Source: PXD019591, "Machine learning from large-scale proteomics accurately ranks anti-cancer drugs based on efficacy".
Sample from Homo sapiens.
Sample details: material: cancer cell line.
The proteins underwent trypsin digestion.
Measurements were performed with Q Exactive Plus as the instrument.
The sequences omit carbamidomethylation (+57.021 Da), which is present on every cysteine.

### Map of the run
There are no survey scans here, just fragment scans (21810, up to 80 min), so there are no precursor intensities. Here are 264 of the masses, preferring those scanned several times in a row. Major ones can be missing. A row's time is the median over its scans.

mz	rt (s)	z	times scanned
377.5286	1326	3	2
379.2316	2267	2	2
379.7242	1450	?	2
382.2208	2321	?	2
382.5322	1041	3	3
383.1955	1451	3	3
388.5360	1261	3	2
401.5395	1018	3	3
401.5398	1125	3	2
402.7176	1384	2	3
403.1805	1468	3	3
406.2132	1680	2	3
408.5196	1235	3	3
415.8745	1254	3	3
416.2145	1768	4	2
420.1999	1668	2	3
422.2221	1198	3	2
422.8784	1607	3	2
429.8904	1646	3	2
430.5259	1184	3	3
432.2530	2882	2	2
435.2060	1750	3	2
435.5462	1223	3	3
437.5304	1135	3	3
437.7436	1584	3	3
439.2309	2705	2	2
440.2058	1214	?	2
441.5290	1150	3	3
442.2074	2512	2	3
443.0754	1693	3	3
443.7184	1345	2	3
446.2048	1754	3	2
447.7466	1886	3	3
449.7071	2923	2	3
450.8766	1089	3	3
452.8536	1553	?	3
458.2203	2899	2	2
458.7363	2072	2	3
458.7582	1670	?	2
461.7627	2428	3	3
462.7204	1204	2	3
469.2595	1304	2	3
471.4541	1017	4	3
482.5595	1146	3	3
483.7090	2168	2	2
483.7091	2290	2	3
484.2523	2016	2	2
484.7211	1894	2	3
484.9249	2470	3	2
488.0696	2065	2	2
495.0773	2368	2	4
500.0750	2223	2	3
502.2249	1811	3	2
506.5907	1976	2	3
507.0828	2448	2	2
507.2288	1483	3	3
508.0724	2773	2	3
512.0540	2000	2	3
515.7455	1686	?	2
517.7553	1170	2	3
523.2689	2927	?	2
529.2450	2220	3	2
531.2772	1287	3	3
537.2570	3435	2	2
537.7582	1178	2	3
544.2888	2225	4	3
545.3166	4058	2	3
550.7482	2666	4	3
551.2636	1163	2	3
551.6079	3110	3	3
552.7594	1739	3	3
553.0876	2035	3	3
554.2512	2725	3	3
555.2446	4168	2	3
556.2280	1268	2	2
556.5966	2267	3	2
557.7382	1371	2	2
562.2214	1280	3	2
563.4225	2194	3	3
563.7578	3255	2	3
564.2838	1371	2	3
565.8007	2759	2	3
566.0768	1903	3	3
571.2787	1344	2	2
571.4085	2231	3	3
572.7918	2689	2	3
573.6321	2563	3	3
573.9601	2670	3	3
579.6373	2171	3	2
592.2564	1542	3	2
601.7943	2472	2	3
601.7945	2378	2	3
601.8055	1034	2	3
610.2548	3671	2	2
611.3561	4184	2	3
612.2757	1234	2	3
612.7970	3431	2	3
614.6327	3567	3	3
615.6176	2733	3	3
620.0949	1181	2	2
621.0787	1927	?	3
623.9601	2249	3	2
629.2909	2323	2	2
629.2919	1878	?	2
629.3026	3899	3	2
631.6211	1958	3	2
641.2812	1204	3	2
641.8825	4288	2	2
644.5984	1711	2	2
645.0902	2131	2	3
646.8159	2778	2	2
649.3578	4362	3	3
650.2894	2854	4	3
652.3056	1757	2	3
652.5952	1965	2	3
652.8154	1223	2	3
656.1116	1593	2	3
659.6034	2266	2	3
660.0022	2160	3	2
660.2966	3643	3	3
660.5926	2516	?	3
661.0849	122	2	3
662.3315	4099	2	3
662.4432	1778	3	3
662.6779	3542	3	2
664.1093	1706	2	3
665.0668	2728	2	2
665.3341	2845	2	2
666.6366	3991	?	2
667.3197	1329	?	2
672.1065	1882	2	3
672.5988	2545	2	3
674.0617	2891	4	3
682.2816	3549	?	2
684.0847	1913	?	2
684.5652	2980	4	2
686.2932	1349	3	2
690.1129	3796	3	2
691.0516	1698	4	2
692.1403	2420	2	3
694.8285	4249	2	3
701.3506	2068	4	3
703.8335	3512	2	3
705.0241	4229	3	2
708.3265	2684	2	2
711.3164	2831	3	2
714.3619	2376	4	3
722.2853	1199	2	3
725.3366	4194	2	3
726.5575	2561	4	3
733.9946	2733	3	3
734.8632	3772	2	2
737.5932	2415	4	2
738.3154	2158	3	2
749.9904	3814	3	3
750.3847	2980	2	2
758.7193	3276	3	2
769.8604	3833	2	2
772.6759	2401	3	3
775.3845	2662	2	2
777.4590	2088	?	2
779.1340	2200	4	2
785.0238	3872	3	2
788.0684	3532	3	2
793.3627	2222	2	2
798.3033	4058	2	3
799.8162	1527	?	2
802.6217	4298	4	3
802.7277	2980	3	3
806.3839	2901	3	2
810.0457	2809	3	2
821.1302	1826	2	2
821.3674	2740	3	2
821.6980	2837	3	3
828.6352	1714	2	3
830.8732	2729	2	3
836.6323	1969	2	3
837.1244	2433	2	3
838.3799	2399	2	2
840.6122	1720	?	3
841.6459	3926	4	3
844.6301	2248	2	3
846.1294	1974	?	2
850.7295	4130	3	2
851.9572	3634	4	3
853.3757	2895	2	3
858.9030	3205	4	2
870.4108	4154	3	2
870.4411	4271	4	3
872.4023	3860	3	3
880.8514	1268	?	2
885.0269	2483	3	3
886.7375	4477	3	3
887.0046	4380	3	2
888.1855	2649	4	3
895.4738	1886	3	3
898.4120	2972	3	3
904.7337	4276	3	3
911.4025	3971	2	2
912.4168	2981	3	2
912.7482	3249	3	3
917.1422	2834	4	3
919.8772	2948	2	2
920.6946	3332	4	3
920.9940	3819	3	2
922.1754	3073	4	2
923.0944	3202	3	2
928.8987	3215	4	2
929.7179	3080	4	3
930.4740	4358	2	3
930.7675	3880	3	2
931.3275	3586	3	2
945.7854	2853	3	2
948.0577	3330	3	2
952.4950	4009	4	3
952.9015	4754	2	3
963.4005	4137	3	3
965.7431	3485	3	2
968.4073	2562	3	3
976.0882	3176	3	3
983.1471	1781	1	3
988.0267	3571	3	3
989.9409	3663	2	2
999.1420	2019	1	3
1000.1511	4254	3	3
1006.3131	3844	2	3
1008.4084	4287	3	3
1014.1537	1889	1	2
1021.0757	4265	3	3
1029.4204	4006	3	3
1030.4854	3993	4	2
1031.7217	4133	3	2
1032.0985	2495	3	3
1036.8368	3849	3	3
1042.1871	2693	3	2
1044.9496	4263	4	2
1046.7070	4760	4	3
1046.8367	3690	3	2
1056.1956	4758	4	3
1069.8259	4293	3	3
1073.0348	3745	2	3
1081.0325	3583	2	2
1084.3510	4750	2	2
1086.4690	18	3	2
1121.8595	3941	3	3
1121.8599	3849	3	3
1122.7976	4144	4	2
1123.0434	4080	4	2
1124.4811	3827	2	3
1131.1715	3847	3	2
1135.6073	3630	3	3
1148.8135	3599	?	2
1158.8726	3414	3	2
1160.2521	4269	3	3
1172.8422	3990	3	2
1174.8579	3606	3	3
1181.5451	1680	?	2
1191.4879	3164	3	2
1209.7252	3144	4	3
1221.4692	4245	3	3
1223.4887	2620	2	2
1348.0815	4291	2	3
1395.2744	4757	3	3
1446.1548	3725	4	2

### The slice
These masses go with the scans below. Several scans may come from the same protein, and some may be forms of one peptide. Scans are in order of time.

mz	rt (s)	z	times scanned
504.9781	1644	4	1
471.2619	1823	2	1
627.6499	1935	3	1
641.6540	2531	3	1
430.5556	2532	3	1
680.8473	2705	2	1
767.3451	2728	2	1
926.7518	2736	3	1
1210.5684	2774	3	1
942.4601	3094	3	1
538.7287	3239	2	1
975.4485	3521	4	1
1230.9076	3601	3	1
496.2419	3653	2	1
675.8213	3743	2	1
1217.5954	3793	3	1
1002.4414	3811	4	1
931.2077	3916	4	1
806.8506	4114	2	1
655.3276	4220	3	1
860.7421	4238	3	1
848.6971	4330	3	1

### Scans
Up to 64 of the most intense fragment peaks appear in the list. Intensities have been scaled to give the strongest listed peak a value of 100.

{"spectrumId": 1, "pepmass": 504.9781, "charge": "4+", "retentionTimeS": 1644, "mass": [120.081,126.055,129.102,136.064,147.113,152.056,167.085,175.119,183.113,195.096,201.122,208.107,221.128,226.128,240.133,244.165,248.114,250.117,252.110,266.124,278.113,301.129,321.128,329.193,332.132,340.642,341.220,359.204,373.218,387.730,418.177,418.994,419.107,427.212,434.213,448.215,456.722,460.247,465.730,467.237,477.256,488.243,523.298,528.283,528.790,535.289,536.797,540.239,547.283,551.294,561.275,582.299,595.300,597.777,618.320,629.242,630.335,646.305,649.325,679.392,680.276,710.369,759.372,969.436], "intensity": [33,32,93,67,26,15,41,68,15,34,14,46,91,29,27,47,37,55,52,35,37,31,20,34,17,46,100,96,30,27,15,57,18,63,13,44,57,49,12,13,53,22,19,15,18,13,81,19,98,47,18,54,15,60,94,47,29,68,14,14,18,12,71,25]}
Top candidate: NHS[Phospho]PLPPPQTNHEEPSR
Reliability: 0.99
What each peak is: 175.119 [y1] | 252.110 [b2] | 321.128 [b3-H3PO4] | 359.204 [y3] | 419.107 [b3] | 488.243 [y4] | 597.777 [y10²⁺] | 629.242 [b5] | 646.305 [y11²⁺] | 969.436 [y8]

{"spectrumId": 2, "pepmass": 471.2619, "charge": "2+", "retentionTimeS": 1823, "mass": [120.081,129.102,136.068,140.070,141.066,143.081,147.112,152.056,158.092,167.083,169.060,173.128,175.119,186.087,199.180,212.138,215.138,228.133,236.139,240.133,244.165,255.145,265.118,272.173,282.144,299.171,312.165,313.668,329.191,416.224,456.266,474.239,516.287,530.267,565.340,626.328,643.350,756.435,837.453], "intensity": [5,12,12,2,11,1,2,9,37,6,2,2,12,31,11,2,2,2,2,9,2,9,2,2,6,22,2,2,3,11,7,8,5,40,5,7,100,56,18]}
Top candidate: NAIINSGPR
Reliability: 0.99
What each peak is: 158.092 [a2] | 169.060 [b2-NH3] | 175.119 [y1] | 186.087 [b2] | 228.133 [internal-IN] | 255.145 [y2-NH3] | 272.173 [y2] | 282.144 [b3-NH3] | 299.171 [b3] | 312.165 [y3-NH3] | 313.668 [y6-NH3²⁺] | 329.191 [y3] | 416.224 [y4] | 530.267 [y5] | 626.328 [y6-NH3] | 643.350 [y6] | 756.435 [y7]

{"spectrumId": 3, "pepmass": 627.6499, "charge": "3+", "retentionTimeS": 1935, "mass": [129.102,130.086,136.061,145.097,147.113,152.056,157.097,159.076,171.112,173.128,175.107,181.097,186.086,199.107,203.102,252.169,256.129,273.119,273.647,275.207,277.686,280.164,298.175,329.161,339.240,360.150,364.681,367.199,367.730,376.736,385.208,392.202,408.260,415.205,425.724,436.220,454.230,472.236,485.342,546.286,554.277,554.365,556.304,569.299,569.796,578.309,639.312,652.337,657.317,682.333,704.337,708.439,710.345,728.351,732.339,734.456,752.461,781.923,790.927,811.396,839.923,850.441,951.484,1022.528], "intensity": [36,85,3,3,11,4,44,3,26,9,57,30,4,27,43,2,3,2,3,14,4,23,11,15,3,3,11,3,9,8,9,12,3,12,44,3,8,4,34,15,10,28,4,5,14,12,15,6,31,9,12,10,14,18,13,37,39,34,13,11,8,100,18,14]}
Top candidate: TTPTVSSGQATPTS[Phospho]PIKK
Reliability: 0.90
What each peak is: 129.102 [y1-H2O] | 130.086 [y1-NH3] | 147.113 [y1] | 171.112 [internal-TP-CO] | 175.107 [a2] | 181.097 [internal-TP-H2O] | 186.086 [internal-GQ] | 199.107 [internal-TP] | 203.102 [b2] | 273.119 [internal-SGQ] | 275.207 [y2] | 277.686 [y5-H3PO4²⁺] | 280.164 [internal-PTV-H2O] | 298.175 [internal-PTV] | 339.240 [internal-PIK] | 360.150 [internal-SSGQ] | 376.736 [y7-H3PO4²⁺] | 385.208 [internal-PTVS] | 425.724 [y7²⁺] | 472.236 [internal-PTVSS] | 485.342 [y4] | 554.365 [y5-H3PO4] | 639.312 [y12-NH3²⁺] | 652.337 [y5] | 682.333 [y13-H2O²⁺] | 704.337 [internal-PTS[Phospho]PIK] | 752.461 [y7-H3PO4] | 790.927 [y16-H3PO4²⁺] | 839.923 [y16²⁺] | 850.441 [y7] | 951.484 [y8] | 1022.528 [y9]

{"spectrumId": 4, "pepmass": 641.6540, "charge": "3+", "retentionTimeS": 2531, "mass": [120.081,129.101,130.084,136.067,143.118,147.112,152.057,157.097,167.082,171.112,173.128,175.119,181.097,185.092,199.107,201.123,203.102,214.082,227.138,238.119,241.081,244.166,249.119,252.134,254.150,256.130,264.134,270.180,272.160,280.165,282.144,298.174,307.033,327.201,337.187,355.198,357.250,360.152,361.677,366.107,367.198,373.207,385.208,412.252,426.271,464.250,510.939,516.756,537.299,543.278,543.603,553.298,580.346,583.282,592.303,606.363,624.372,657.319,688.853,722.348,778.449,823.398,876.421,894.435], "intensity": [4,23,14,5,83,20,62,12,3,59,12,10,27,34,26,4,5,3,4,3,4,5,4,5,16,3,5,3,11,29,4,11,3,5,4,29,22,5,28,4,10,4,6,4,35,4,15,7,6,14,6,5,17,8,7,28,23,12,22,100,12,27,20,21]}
Top candidate: AVTTPTVSSGQATPTS[Phospho]PIK
Reliability: 0.95
What each peak is: 129.101 [y1-H2O] | 130.084 [y1-NH3] | 143.118 [a2] | 147.112 [y1] | 171.112 [b2] | 173.128 [internal-VT-CO] | 181.097 [internal-TP-H2O] | 185.092 [internal-TT-H2O] | 199.107 [internal-TP] | 201.123 [internal-VT] | 203.102 [internal-TT] | 244.166 [a3] | 254.150 [b3-H2O] | 272.160 [b3] | 280.165 [internal-PTV-H2O] | 298.174 [internal-PTV] | 355.198 [b4-H2O] | 357.250 [y3] | 360.152 [internal-SSGQ] | 361.677 [y6²⁺] | 366.107 [internal-PTS[Phospho]] | 373.207 [b4] | 385.208 [internal-PTVS] | 426.271 [y4-H3PO4] | 553.298 [b6-H2O] | 624.372 [y6-H3PO4] | 722.348 [y6] | 823.398 [y7] | 876.421 [y8-H2O] | 894.435 [y8]

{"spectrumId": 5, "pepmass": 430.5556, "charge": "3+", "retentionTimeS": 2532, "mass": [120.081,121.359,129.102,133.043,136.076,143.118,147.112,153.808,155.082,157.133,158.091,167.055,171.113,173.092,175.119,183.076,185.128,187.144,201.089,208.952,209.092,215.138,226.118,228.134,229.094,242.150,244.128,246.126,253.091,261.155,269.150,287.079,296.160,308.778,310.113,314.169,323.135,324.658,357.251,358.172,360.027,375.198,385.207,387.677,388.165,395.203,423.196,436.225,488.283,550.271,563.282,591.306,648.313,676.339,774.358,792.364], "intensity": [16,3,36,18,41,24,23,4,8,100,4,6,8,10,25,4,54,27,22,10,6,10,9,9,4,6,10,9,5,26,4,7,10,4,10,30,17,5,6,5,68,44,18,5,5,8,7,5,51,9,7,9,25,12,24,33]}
Top candidate: ALEALGSCLNNK
Reliability: 0.99
What each peak is: 129.102 [y1-H2O] | 133.043 [imm(C(cam))] | 143.118 [internal-LG-CO] | 147.112 [y1] | 157.133 [a2] | 171.113 [internal-LG] | 185.128 [b2] | 228.134 [internal-LN] | 229.094 [internal-NN] | 242.150 [internal-ALG] | 244.128 [y2-NH3] | 261.155 [y2] | 296.160 [b3-H2O] | 314.169 [b3] | 324.658 [y5²⁺] | 358.172 [y3-NH3] | 375.198 [y3] | 385.207 [b4] | 387.677 [y7-H2O²⁺] | 388.165 [internal-CLN] | 488.283 [y4] | 648.313 [y5] | 774.358 [y7-H2O] | 792.364 [y7]

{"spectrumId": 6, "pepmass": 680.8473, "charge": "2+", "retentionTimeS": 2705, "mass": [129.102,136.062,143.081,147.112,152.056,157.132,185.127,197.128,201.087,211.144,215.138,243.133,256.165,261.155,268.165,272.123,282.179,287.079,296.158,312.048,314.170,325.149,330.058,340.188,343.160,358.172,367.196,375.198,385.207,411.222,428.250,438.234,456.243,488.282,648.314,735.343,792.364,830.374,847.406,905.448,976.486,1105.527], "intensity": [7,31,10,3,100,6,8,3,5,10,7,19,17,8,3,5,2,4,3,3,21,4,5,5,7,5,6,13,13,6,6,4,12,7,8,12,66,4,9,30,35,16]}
Relative to scan 5, the neutral mass is about 71.04 Da heavier. Recurring here: that scan's y1, y2, y3, y4, y5 and y7. Shifted by that mass: scan 5's b2 to 256.165 (b3 here), b3 to 385.207 (b4 here), b4 to 456.243 (b5 here).
Top candidate: AALEALGSCLNNK
Reliability: 0.99
What each peak is: 129.102 [y1-H2O] | 143.081 [b2] | 147.112 [y1] | 157.132 [internal-AL-CO] | 185.127 [internal-AL] | 201.087 [internal-EA] | 215.138 [internal-LE-CO] | 243.133 [internal-LE] | 256.165 [b3] | 261.155 [y2] | 296.158 [internal-ALE-H2O] | 314.170 [internal-ALE] | 358.172 [y3-NH3] | 367.196 [b4-H2O] | 375.198 [y3] | 385.207 [b4] | 428.250 [a5] | 438.234 [b5-H2O] | 456.243 [b5] | 488.282 [y4] | 648.314 [y5] | 735.343 [y6] | 792.364 [y7] | 905.448 [y8] | 976.486 [y9] | 1105.527 [y10]

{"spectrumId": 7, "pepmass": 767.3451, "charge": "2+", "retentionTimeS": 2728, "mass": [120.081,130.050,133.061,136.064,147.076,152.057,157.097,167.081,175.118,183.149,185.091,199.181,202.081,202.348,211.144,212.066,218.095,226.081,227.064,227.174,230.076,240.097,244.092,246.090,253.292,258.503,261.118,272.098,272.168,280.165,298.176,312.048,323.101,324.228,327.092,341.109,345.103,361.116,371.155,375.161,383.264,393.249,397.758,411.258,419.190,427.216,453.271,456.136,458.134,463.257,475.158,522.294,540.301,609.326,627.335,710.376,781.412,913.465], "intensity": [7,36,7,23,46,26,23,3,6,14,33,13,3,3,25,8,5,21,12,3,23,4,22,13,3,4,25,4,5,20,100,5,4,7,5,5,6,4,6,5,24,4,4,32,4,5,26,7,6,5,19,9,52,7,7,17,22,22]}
Top candidate: SPLIESTANMDNNQ
Reliability: 0.99
What each peak is: 130.050 [y1-NH3] | 147.076 [y1] | 157.097 [a2] | 167.081 [b2-H2O] | 183.149 [internal-PL-CO] | 185.091 [b2] | 199.181 [internal-LI-CO] | 202.081 [internal-DN-CO] | 211.144 [internal-PL] | 218.095 [internal-NM-CO] | 227.174 [internal-LI] | 230.076 [internal-DN] | 244.092 [y2-NH3] | 246.090 [internal-NM] | 261.118 [y2] | 280.165 [b3-H2O] | 298.176 [b3] | 324.228 [internal-PLI] | 361.116 [internal-NMD] | 375.161 [y3] | 383.264 [a4] | 393.249 [b4-H2O] | 411.258 [b4] | 453.271 [internal-PLIE] | 475.158 [internal-NMDN] | 522.294 [b5-H2O] | 540.301 [b5] | 609.326 [b6-H2O] | 627.335 [b6] | 710.376 [b7-H2O] | 781.412 [b8-H2O] | 913.465 [b9]

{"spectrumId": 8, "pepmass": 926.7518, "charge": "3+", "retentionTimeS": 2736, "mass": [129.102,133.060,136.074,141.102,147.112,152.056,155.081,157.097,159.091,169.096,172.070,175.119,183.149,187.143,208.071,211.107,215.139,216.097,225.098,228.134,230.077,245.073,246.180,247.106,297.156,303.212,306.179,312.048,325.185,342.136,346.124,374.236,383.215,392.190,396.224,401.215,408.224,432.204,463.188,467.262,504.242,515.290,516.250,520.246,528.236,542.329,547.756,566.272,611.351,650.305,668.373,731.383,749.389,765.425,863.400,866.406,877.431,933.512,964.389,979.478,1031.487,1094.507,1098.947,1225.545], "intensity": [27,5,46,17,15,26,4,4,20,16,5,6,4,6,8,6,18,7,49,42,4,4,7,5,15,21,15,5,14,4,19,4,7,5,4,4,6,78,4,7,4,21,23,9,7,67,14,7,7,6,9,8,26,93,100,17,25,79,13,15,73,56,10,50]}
Top candidate: SHPLNTVTEDMYTNGSPAPGS[Phospho]PAQVK
Reliability: 0.99
What each peak is: 129.102 [y1-H2O] | 136.074 [imm(Y)] | 141.102 [internal-PA-CO] | 147.112 [y1] | 155.081 [internal-PG] | 169.096 [internal-PA] | 172.070 [internal-NG] | 216.097 [internal-NT] | 225.098 [b2] | 228.134 [internal-LN] | 246.180 [y2] | 297.156 [internal-PAQ] | 306.179 [y6-H3PO4²⁺] | 325.185 [internal-PLN] | 346.124 [internal-TED] | 374.236 [y3] | 383.215 [y8-H3PO4²⁺] | 396.224 [internal-PAQV] | 432.204 [y8²⁺] | 467.262 [y10-H3PO4²⁺] | 516.250 [y10²⁺] | 542.329 [y5] | 547.756 [b10²⁺] | 611.351 [y6-H3PO4] | 668.373 [y7-H3PO4] | 731.383 [b7-H2O] | 749.389 [b7] | 765.425 [y8-H3PO4] | 863.400 [y8] | 933.512 [y10-H3PO4] | 979.478 [b9] | 1031.487 [y10] | 1094.507 [b10] | 1225.545 [b11]

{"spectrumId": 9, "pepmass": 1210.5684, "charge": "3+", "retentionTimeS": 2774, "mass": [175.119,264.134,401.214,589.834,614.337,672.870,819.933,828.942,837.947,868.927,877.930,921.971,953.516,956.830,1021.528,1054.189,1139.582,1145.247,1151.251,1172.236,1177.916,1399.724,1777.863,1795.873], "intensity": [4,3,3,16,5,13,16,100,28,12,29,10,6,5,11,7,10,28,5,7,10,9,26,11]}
Top candidate: WGQPPS[Phospho]PTPVPRPPDADPNTPS[Phospho]PKPLEGRPER
Reliability: 0.55
Next best: WGQPPSPT[Phospho]PVPRPPDADPNTPS[Phospho]PKPLEGRPER 0.30
What each peak is, taking the likeliest candidate: 175.119 [y1] | 401.214 [y3] | 589.834 [y10²⁺] | 614.337 [y5] | 672.870 [y12-H3PO4²⁺] | 828.942 [y15-H3PO4²⁺] | 868.927 [y15-H2O²⁺] | 877.930 [y15²⁺] | 921.971 [y17-H3PO4²⁺] | 953.516 [y8] | 1177.916 [p-H3PO4³⁺] | 1777.863 [b17-H3PO4]

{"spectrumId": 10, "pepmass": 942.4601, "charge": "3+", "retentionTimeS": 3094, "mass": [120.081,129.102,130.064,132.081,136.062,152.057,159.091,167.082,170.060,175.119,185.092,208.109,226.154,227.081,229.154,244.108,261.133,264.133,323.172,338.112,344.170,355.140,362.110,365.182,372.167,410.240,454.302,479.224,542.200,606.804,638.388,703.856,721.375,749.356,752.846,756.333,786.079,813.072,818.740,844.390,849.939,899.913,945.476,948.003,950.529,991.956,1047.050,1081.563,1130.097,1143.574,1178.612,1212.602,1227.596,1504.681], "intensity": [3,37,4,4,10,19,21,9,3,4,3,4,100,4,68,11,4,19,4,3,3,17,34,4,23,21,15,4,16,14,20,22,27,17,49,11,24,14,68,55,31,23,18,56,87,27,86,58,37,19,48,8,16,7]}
Top candidate: WGQPPS[Phospho]PTPVPRPPDADPNTPSPKPL
Reliability: 0.90
What each peak is: 159.091 [imm(W)] | 167.082 [internal-PS-H2O] | 185.092 [internal-PS] | 226.154 [internal-PK] | 229.154 [y2] | 244.108 [b2] | 323.172 [internal-QPP] | 344.170 [a3] | 355.140 [b3-NH3] | 362.110 [internal-PPS[Phospho]] | 372.167 [b3] | 410.240 [internal-PSPK] | 454.302 [y4] | 638.388 [y6] | 818.740 [y23³⁺] | 849.939 [y16²⁺] | 948.003 [y18²⁺] | 950.529 [y9] | 1047.050 [y20²⁺] | 1081.563 [y21-H3PO4²⁺] | 1130.097 [y22-H3PO4²⁺] | 1178.612 [y23-H3PO4²⁺] | 1227.596 [y23²⁺]

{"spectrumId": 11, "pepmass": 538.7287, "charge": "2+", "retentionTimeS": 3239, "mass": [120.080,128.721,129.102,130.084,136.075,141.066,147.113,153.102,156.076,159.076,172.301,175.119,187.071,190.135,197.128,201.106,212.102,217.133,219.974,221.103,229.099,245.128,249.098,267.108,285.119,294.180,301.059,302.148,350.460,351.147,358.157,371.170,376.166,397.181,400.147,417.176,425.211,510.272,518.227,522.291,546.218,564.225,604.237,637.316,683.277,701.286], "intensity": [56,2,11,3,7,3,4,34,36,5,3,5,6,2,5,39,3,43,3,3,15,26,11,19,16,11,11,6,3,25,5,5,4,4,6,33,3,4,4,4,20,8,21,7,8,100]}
Top candidate: FPMPGFDEH
Reliability: 0.99
What each peak is: 120.080 [imm(F)] | 156.076 [y1] | 201.106 [internal-PM-CO] | 217.133 [a2] | 229.099 [internal-PM] | 245.128 [b2] | 267.108 [y2-H2O] | 285.119 [y2] | 302.148 [internal-PGF] | 351.147 [y6²⁺] | 358.157 [b3-H2O] | 376.166 [b3] | 400.147 [y3] | 417.176 [internal-PGFD] | 546.218 [internal-PGFDE] | 604.237 [y5] | 683.277 [y6-H2O] | 701.286 [y6]

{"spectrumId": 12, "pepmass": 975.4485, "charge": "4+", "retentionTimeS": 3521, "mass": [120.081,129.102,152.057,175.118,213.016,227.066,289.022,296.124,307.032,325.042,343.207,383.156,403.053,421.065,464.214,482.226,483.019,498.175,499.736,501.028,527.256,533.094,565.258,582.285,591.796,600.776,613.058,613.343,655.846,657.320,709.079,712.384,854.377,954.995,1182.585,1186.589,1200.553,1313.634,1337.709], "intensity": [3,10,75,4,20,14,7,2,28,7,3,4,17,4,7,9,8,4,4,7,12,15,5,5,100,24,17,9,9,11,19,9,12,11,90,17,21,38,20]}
Top candidate: KHNLFEDNMALPSES[Phospho]VSS[Phospho]LTDLKPPTGSNQASPAR
Reliability: 0.20
Next best: KHNLFEDNMALPS[Phospho]ESVSS[Phospho]LTDLKPPTGSNQASPAR 0.15; KHNLFEDNMALPSES[Phospho]VS[Phospho]SLTDLKPPTGSNQASPAR 0.15; KHNLFEDNMALPS[Phospho]ESVS[Phospho]SLTDLKPPTGSNQASPAR 0.15
What each peak is, taking the likeliest candidate: 120.081 [imm(F)] | 175.118 [y1] | 343.207 [y3] | 499.736 [b8²⁺] | 565.258 [b9²⁺] | 591.796 [y12²⁺] | 600.776 [b10²⁺] | 655.846 [y13²⁺] | 657.320 [b11²⁺] | 712.384 [y14²⁺] | 954.995 [y19-H3PO4²⁺] | 1182.585 [y12] | 1200.553 [b10] | 1313.634 [b11]

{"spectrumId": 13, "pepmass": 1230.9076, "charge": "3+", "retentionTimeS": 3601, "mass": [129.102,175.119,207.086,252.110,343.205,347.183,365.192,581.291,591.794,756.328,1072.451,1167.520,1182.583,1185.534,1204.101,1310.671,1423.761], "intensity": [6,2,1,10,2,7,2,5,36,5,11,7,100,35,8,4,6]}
Top candidate: HNLFEDNMALPSES[Phospho]VSSLTDLKPPTGSNQASPAR
Reliability: 0.20
Next best: HNLFEDNMALPSESVS[Phospho]SLTDLKPPTGSNQASPAR 0.20; HNLFEDNMALPSESVSS[Phospho]LTDLKPPTGSNQASPAR 0.20; HNLFEDNMALPS[Phospho]ESVSSLTDLKPPTGSNQASPAR 0.20
What each peak is, taking the likeliest candidate: 175.119 [y1] | 252.110 [b2] | 343.205 [y3] | 347.183 [b3-H2O] | 365.192 [b3] | 591.794 [y12²⁺] | 756.328 [b6] | 1072.451 [b9] | 1167.520 [b10-H2O] | 1182.583 [y12] | 1185.534 [b10] | 1310.671 [y13] | 1423.761 [y14]

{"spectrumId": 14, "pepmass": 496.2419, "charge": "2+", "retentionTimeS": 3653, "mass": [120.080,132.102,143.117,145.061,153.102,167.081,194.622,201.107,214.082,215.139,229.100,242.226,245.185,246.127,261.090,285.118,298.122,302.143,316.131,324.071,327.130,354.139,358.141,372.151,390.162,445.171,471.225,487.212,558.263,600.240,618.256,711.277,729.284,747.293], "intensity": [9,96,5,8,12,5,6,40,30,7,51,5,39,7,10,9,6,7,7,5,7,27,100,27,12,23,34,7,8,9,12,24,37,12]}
Top candidate: SGSASPMELL
Reliability: 0.99
What each peak is: 132.102 [y1] | 145.061 [b2] | 201.107 [internal-PM-CO] | 214.082 [b3-H2O] | 229.100 [internal-PM] | 245.185 [y2] | 261.090 [internal-ME] | 285.118 [b4-H2O] | 298.122 [internal-SPM-H2O] | 316.131 [internal-SPM] | 358.141 [internal-PME] | 372.151 [b5-H2O] | 390.162 [b5] | 445.171 [internal-SPME] | 471.225 [internal-PMEL] | 487.212 [b6] | 600.240 [b7-H2O] | 618.256 [b7] | 729.284 [b8-H2O] | 747.293 [b8]

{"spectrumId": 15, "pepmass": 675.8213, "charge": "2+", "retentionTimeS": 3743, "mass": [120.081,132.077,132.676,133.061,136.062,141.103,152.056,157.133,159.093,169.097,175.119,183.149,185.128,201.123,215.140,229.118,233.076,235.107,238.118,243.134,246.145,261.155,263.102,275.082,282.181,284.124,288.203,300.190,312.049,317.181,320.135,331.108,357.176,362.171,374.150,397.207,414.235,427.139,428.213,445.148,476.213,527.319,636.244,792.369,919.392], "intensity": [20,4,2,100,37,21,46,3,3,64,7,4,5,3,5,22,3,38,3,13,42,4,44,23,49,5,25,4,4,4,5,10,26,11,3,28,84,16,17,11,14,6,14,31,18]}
Top candidate: DFVNCSTLPALN
Reliability: 0.99
What each peak is: 120.081 [imm(F)] | 133.061 [y1] | 141.103 [internal-PA-CO] | 157.133 [internal-AL-CO] | 169.097 [internal-PA] | 185.128 [internal-AL] | 215.140 [internal-TL] | 229.118 [y2-NH3] | 235.107 [a2] | 246.145 [y2] | 263.102 [b2] | 275.082 [internal-NC] | 282.181 [internal-LPA] | 317.181 [y3] | 362.171 [b3] | 374.150 [internal-VNC] | 397.207 [y4-NH3] | 414.235 [y4] | 476.213 [b4] | 527.319 [y5] | 636.244 [b5] | 919.392 [b8-H2O]

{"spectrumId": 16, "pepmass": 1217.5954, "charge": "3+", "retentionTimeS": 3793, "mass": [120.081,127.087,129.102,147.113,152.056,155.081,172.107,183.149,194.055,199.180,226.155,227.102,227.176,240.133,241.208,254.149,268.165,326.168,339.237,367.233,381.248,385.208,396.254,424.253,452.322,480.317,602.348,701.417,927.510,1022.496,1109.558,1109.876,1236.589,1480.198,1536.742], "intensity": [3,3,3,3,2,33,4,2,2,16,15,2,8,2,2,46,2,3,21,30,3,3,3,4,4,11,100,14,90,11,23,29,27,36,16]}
Top candidate: ILPGVLGSETLSNEVFQES[Phospho]EEEKQPEVPSSLAK
Reliability: 0.65
Next best: ILPGVLGSETLS[Phospho]NEVFQESEEEKQPEVPSSLAK 0.10; ILPGVLGS[Phospho]ETLSNEVFQESEEEKQPEVPSSLAK 0.10
What each peak is, taking the likeliest candidate: 120.081 [imm(F)] | 127.087 [internal-PG-CO] | 129.102 [y1-H2O] | 147.113 [y1] | 155.081 [internal-PG] | 199.180 [a2] | 227.102 [internal-PE] | 227.176 [b2] | 254.149 [internal-PGV] | 268.165 [internal-LPG] | 326.168 [internal-PEV] | 367.233 [internal-LPGV] | 381.248 [b4] | 385.208 [internal-PSSL] | 424.253 [internal-PGVLG] | 452.322 [a5] | 480.317 [b5] | 602.348 [y6] | 701.417 [y7] | 927.510 [y9] | 1022.496 [y18-H3PO4²⁺]

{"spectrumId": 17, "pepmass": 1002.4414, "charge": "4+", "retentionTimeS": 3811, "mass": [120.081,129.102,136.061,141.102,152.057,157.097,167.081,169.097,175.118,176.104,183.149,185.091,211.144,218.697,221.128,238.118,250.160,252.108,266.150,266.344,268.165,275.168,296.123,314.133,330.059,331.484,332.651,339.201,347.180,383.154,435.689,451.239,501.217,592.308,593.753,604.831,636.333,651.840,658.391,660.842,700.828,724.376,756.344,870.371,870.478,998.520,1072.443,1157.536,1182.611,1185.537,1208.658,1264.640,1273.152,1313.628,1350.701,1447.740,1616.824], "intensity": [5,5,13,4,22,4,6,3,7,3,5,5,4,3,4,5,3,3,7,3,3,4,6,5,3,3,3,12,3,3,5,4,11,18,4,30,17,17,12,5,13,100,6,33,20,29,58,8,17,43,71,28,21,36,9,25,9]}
Top candidate: HNLFEDNMALPS[Phospho]ES[Phospho]VSSLTDLKPPTGSNQAS[Phospho]PARR
Reliability: 0.05
Next best: HNLFEDNMALPS[Phospho]ESVSSLTDLKPPTGS[Phospho]NQAS[Phospho]PARR 0.05; HNLFEDNMALPS[Phospho]ESVS[Phospho]SLTDLKPPTGSNQAS[Phospho]PARR 0.05; HNLFEDNMALPS[Phospho]ESVSS[Phospho]LTDLKPPTGSNQAS[Phospho]PARR 0.05
What each peak is, taking the likeliest candidate: 120.081 [imm(F)] | 175.118 [y1] | 250.160 [y4²⁺] | 252.108 [b2] | 347.180 [b3-H2O] | 435.689 [b7²⁺] | 501.217 [b8²⁺] | 660.842 [y13-H3PO4²⁺] | 700.828 [y13-H2O²⁺] | 756.344 [b6] | 870.371 [b7] | 1072.443 [b9] | 1157.536 [a10] | 1185.537 [b10]

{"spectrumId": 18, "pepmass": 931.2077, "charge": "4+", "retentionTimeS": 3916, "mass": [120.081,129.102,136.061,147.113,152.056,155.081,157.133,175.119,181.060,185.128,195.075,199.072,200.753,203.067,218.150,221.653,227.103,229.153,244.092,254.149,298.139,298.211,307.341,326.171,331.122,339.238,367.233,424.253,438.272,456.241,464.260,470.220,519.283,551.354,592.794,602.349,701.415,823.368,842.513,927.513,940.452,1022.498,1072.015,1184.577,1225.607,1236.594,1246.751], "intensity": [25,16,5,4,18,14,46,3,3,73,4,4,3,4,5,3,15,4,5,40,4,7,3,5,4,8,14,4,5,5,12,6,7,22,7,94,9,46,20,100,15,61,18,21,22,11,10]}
Top candidate: AILPGVLGSETLSNEVFQES[Phospho]EEEKQPEVPSSLAK
Reliability: 0.80
What each peak is: 120.081 [imm(F)] | 129.102 [y1-H2O] | 147.113 [y1] | 155.081 [internal-PG] | 157.133 [a2] | 185.128 [b2] | 218.150 [y2] | 227.103 [internal-PE] | 244.092 [internal-NE] | 254.149 [internal-PGV] | 298.211 [b3] | 326.171 [internal-PEV] | 331.122 [internal-SNE] | 367.233 [internal-LPGV] | 424.253 [internal-PGVLG] | 456.241 [internal-PSSLA] | 464.260 [y9²⁺] | 519.283 [y10-H2O²⁺] | 551.354 [b6] | 602.349 [y6] | 701.415 [y7] | 927.513 [y9] | 1022.498 [y18-H3PO4²⁺]

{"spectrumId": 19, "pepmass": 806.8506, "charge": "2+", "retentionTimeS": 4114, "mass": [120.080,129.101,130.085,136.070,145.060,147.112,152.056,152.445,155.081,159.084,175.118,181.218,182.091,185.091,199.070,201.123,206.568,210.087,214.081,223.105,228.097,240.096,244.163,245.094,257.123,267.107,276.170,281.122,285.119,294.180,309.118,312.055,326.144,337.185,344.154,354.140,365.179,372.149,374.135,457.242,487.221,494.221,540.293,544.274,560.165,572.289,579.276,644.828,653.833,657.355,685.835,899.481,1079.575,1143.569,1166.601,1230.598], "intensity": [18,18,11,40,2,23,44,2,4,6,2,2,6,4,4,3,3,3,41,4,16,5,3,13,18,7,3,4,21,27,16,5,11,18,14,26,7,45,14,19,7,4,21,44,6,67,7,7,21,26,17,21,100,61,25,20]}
Top candidate: SGS[Phospho]ASPM[Oxidation]ELLSYFK
Reliability: 0.98
What each peak is: 120.080 [imm(F)] | 129.101 [y1-H2O] | 130.085 [y1-NH3] | 145.060 [b2] | 147.112 [y1] | 185.091 [internal-SP] | 201.123 [internal-LS] | 214.081 [b3-H3PO4] | 245.094 [internal-PM[Oxidation]] | 276.170 [y2-H2O] | 285.119 [b4-H3PO4] | 294.180 [y2] | 312.055 [b3] | 372.149 [b5-H3PO4] | 374.135 [internal-PM[Oxidation]E] | 457.242 [y3] | 487.221 [internal-PM[Oxidation]EL] | 540.293 [y9-CH4SO²⁺] | 544.274 [y4] | 572.289 [y9²⁺] | 657.355 [y5] | 685.835 [y12-H3PO4²⁺] | 899.481 [y7] | 1079.575 [y9-CH4SO] | 1143.569 [y9] | 1166.601 [y10-CH4SO] | 1230.598 [y10]

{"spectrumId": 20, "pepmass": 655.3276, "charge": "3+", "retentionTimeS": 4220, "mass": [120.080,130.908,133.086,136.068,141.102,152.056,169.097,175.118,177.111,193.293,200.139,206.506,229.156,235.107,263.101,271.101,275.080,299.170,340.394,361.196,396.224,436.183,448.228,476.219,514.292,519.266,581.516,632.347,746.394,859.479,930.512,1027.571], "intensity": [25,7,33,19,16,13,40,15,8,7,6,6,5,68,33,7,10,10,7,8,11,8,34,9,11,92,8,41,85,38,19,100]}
Compared with scan 15, the neutral mass is about 613.33 Da heavier. Recurring here: scan 15's b2 and b4. Shifted by that mass: scan 15's y1 to 746.394 (y6 here), y2 to 859.479 (y7 here), y3 to 930.512 (y8 here), y4 to 1027.571 (y9 here).
Top candidate: DFVNCSTLPALNLASWR
Reliability: 0.99
What each peak is: 120.080 [imm(F)] | 141.102 [internal-PA-CO] | 169.097 [internal-PA] | 175.118 [y1] | 235.107 [a2] | 263.101 [b2] | 275.080 [internal-NC] | 299.170 [internal-ALN] | 361.196 [y2] | 396.224 [internal-PALN] | 448.228 [y3] | 476.219 [b4] | 514.292 [y9²⁺] | 519.266 [y4] | 632.347 [y5] | 746.394 [y6] | 859.479 [y7] | 930.512 [y8] | 1027.571 [y9]

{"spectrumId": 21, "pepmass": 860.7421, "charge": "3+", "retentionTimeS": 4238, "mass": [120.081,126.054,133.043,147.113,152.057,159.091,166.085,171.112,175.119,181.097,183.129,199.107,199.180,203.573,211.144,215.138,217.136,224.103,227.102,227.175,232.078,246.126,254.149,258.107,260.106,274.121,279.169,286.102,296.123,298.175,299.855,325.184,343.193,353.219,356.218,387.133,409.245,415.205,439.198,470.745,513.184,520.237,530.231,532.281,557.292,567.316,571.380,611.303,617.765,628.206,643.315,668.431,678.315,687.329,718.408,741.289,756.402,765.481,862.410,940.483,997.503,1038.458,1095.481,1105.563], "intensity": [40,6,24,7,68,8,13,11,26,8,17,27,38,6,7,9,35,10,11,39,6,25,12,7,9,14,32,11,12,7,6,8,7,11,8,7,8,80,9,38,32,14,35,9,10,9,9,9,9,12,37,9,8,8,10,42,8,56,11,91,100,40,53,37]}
Top candidate: not identified

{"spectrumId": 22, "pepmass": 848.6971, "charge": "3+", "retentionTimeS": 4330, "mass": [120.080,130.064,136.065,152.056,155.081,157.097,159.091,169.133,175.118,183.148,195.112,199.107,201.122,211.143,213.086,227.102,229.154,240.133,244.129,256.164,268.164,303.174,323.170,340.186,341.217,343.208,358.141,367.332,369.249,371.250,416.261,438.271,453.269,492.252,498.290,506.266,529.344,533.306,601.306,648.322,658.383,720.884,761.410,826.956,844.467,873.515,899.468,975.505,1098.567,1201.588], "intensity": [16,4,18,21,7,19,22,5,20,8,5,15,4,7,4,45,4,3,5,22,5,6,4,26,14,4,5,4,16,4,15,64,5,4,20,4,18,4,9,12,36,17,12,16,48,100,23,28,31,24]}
Top candidate: GWTGQES[Phospho]LSDSDPEMWELLQR
Reliability: 0.35
Next best: GWTGQESLSDS[Phospho]DPEMWELLQR 0.20; GWTGQESLS[Phospho]DSDPEMWELLQR 0.20; GWT[Phospho]GQESLSDSDPEMWELLQR 0.15
What each peak is, taking the likeliest candidate: 159.091 [imm(W)] | 175.118 [y1] | 303.174 [y2] | 358.141 [internal-PEM] | 416.261 [y3] | 529.344 [y4] | 601.306 [y9²⁺] | 658.383 [y5] | 844.467 [y6] | 975.505 [y7] | 1201.588 [y9]

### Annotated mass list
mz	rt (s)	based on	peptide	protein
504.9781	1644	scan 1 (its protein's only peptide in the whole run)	NHS[Phospho]PLPPPQTNHEEPSR	LCP2 (rests on one peptide)
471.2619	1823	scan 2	NAIINSGPR	RPS5
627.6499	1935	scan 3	TTPTVSSGQATPTS[Phospho]PIKK	PPP1R12A
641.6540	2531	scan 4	AVTTPTVSSGQATPTS[Phospho]PIK	PPP1R12A
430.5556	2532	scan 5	ALEALGSCLNNK	SHMT2
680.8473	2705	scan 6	AALEALGSCLNNK	SHMT2
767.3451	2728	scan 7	SPLIESTANMDNNQ	PPP1R12A
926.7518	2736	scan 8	SHPLNTVTEDMYTNGSPAPGS[Phospho]PAQVK	MPP1
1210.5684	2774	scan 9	WGQPPS[Phospho]PTPVPRPPDADPNTPS[Phospho]PKPLEGRPER (site uncertain)	CHD4
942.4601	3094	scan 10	WGQPPS[Phospho]PTPVPRPPDADPNTPSPKPL	CHD4
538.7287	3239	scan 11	FPMPGFDEH	SHMT2
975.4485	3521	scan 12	KHNLFEDNMALPSES[Phospho]VSS[Phospho]LTDLKPPTGSNQASPAR (only a guess)	NIBAN1, if the peptide is right
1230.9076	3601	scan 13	HNLFEDNMALPSES[Phospho]VSSLTDLKPPTGSNQASPAR (site uncertain)	NIBAN1
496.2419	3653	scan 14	SGSASPMELL	MPO
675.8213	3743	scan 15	DFVNCSTLPALN	MPO
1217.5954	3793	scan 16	ILPGVLGSETLSNEVFQES[Phospho]EEEKQPEVPSSLAK (site uncertain)	NIBAN1
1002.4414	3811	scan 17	HNLFEDNMALPS[Phospho]ES[Phospho]VSSLTDLKPPTGSNQAS[Phospho]PARR (only a guess)	NIBAN1, if the peptide is right
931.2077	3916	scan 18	AILPGVLGSETLSNEVFQES[Phospho]EEEKQPEVPSSLAK (uncertain)	NIBAN1, if the peptide is right
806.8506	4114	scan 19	SGS[Phospho]ASPM[Oxidation]ELLSYFK	MPO
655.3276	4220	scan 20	DFVNCSTLPALNLASWR	MPO
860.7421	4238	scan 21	unassigned	-
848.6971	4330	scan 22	GWTGQES[Phospho]LSDSDPEMWELLQR (site uncertain)	SHMT2

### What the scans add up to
- Scans 3, 4 and 7: 3 peptides of Protein phosphatase 1 regulatory subunit 12A (PPP1R12A, O14974). These scans cover residues 299-312 and 394-413 of its 1030 residues.
- Scans 5, 6, 11 and 22: 4 peptides of Serine hydroxymethyltransferase, mitochondrial (SHMT2, P34897). These scans cover residues 42-62, 83-95 and 496-504 of its 504 residues.
- Scans 9 and 10: 2 peptides of Chromodomain-helicase-DNA-binding protein 4 (CHD4, Q14839). These scans cover residues 510-541 of its 1912 residues.
- Scans 13 and 16: 2 peptides of Protein Niban 1 (NIBAN1, Q9BZQ8). These scans cover residues 566-599 and 604-636 of its 928 residues. Scans 12, 17 and 18 may belong here too.
- Scans 14, 15, 19 and 20: 4 peptides of Myeloperoxidase (MPO, P05164). These scans cover residues 90-103 and 726-742 of its 745 residues.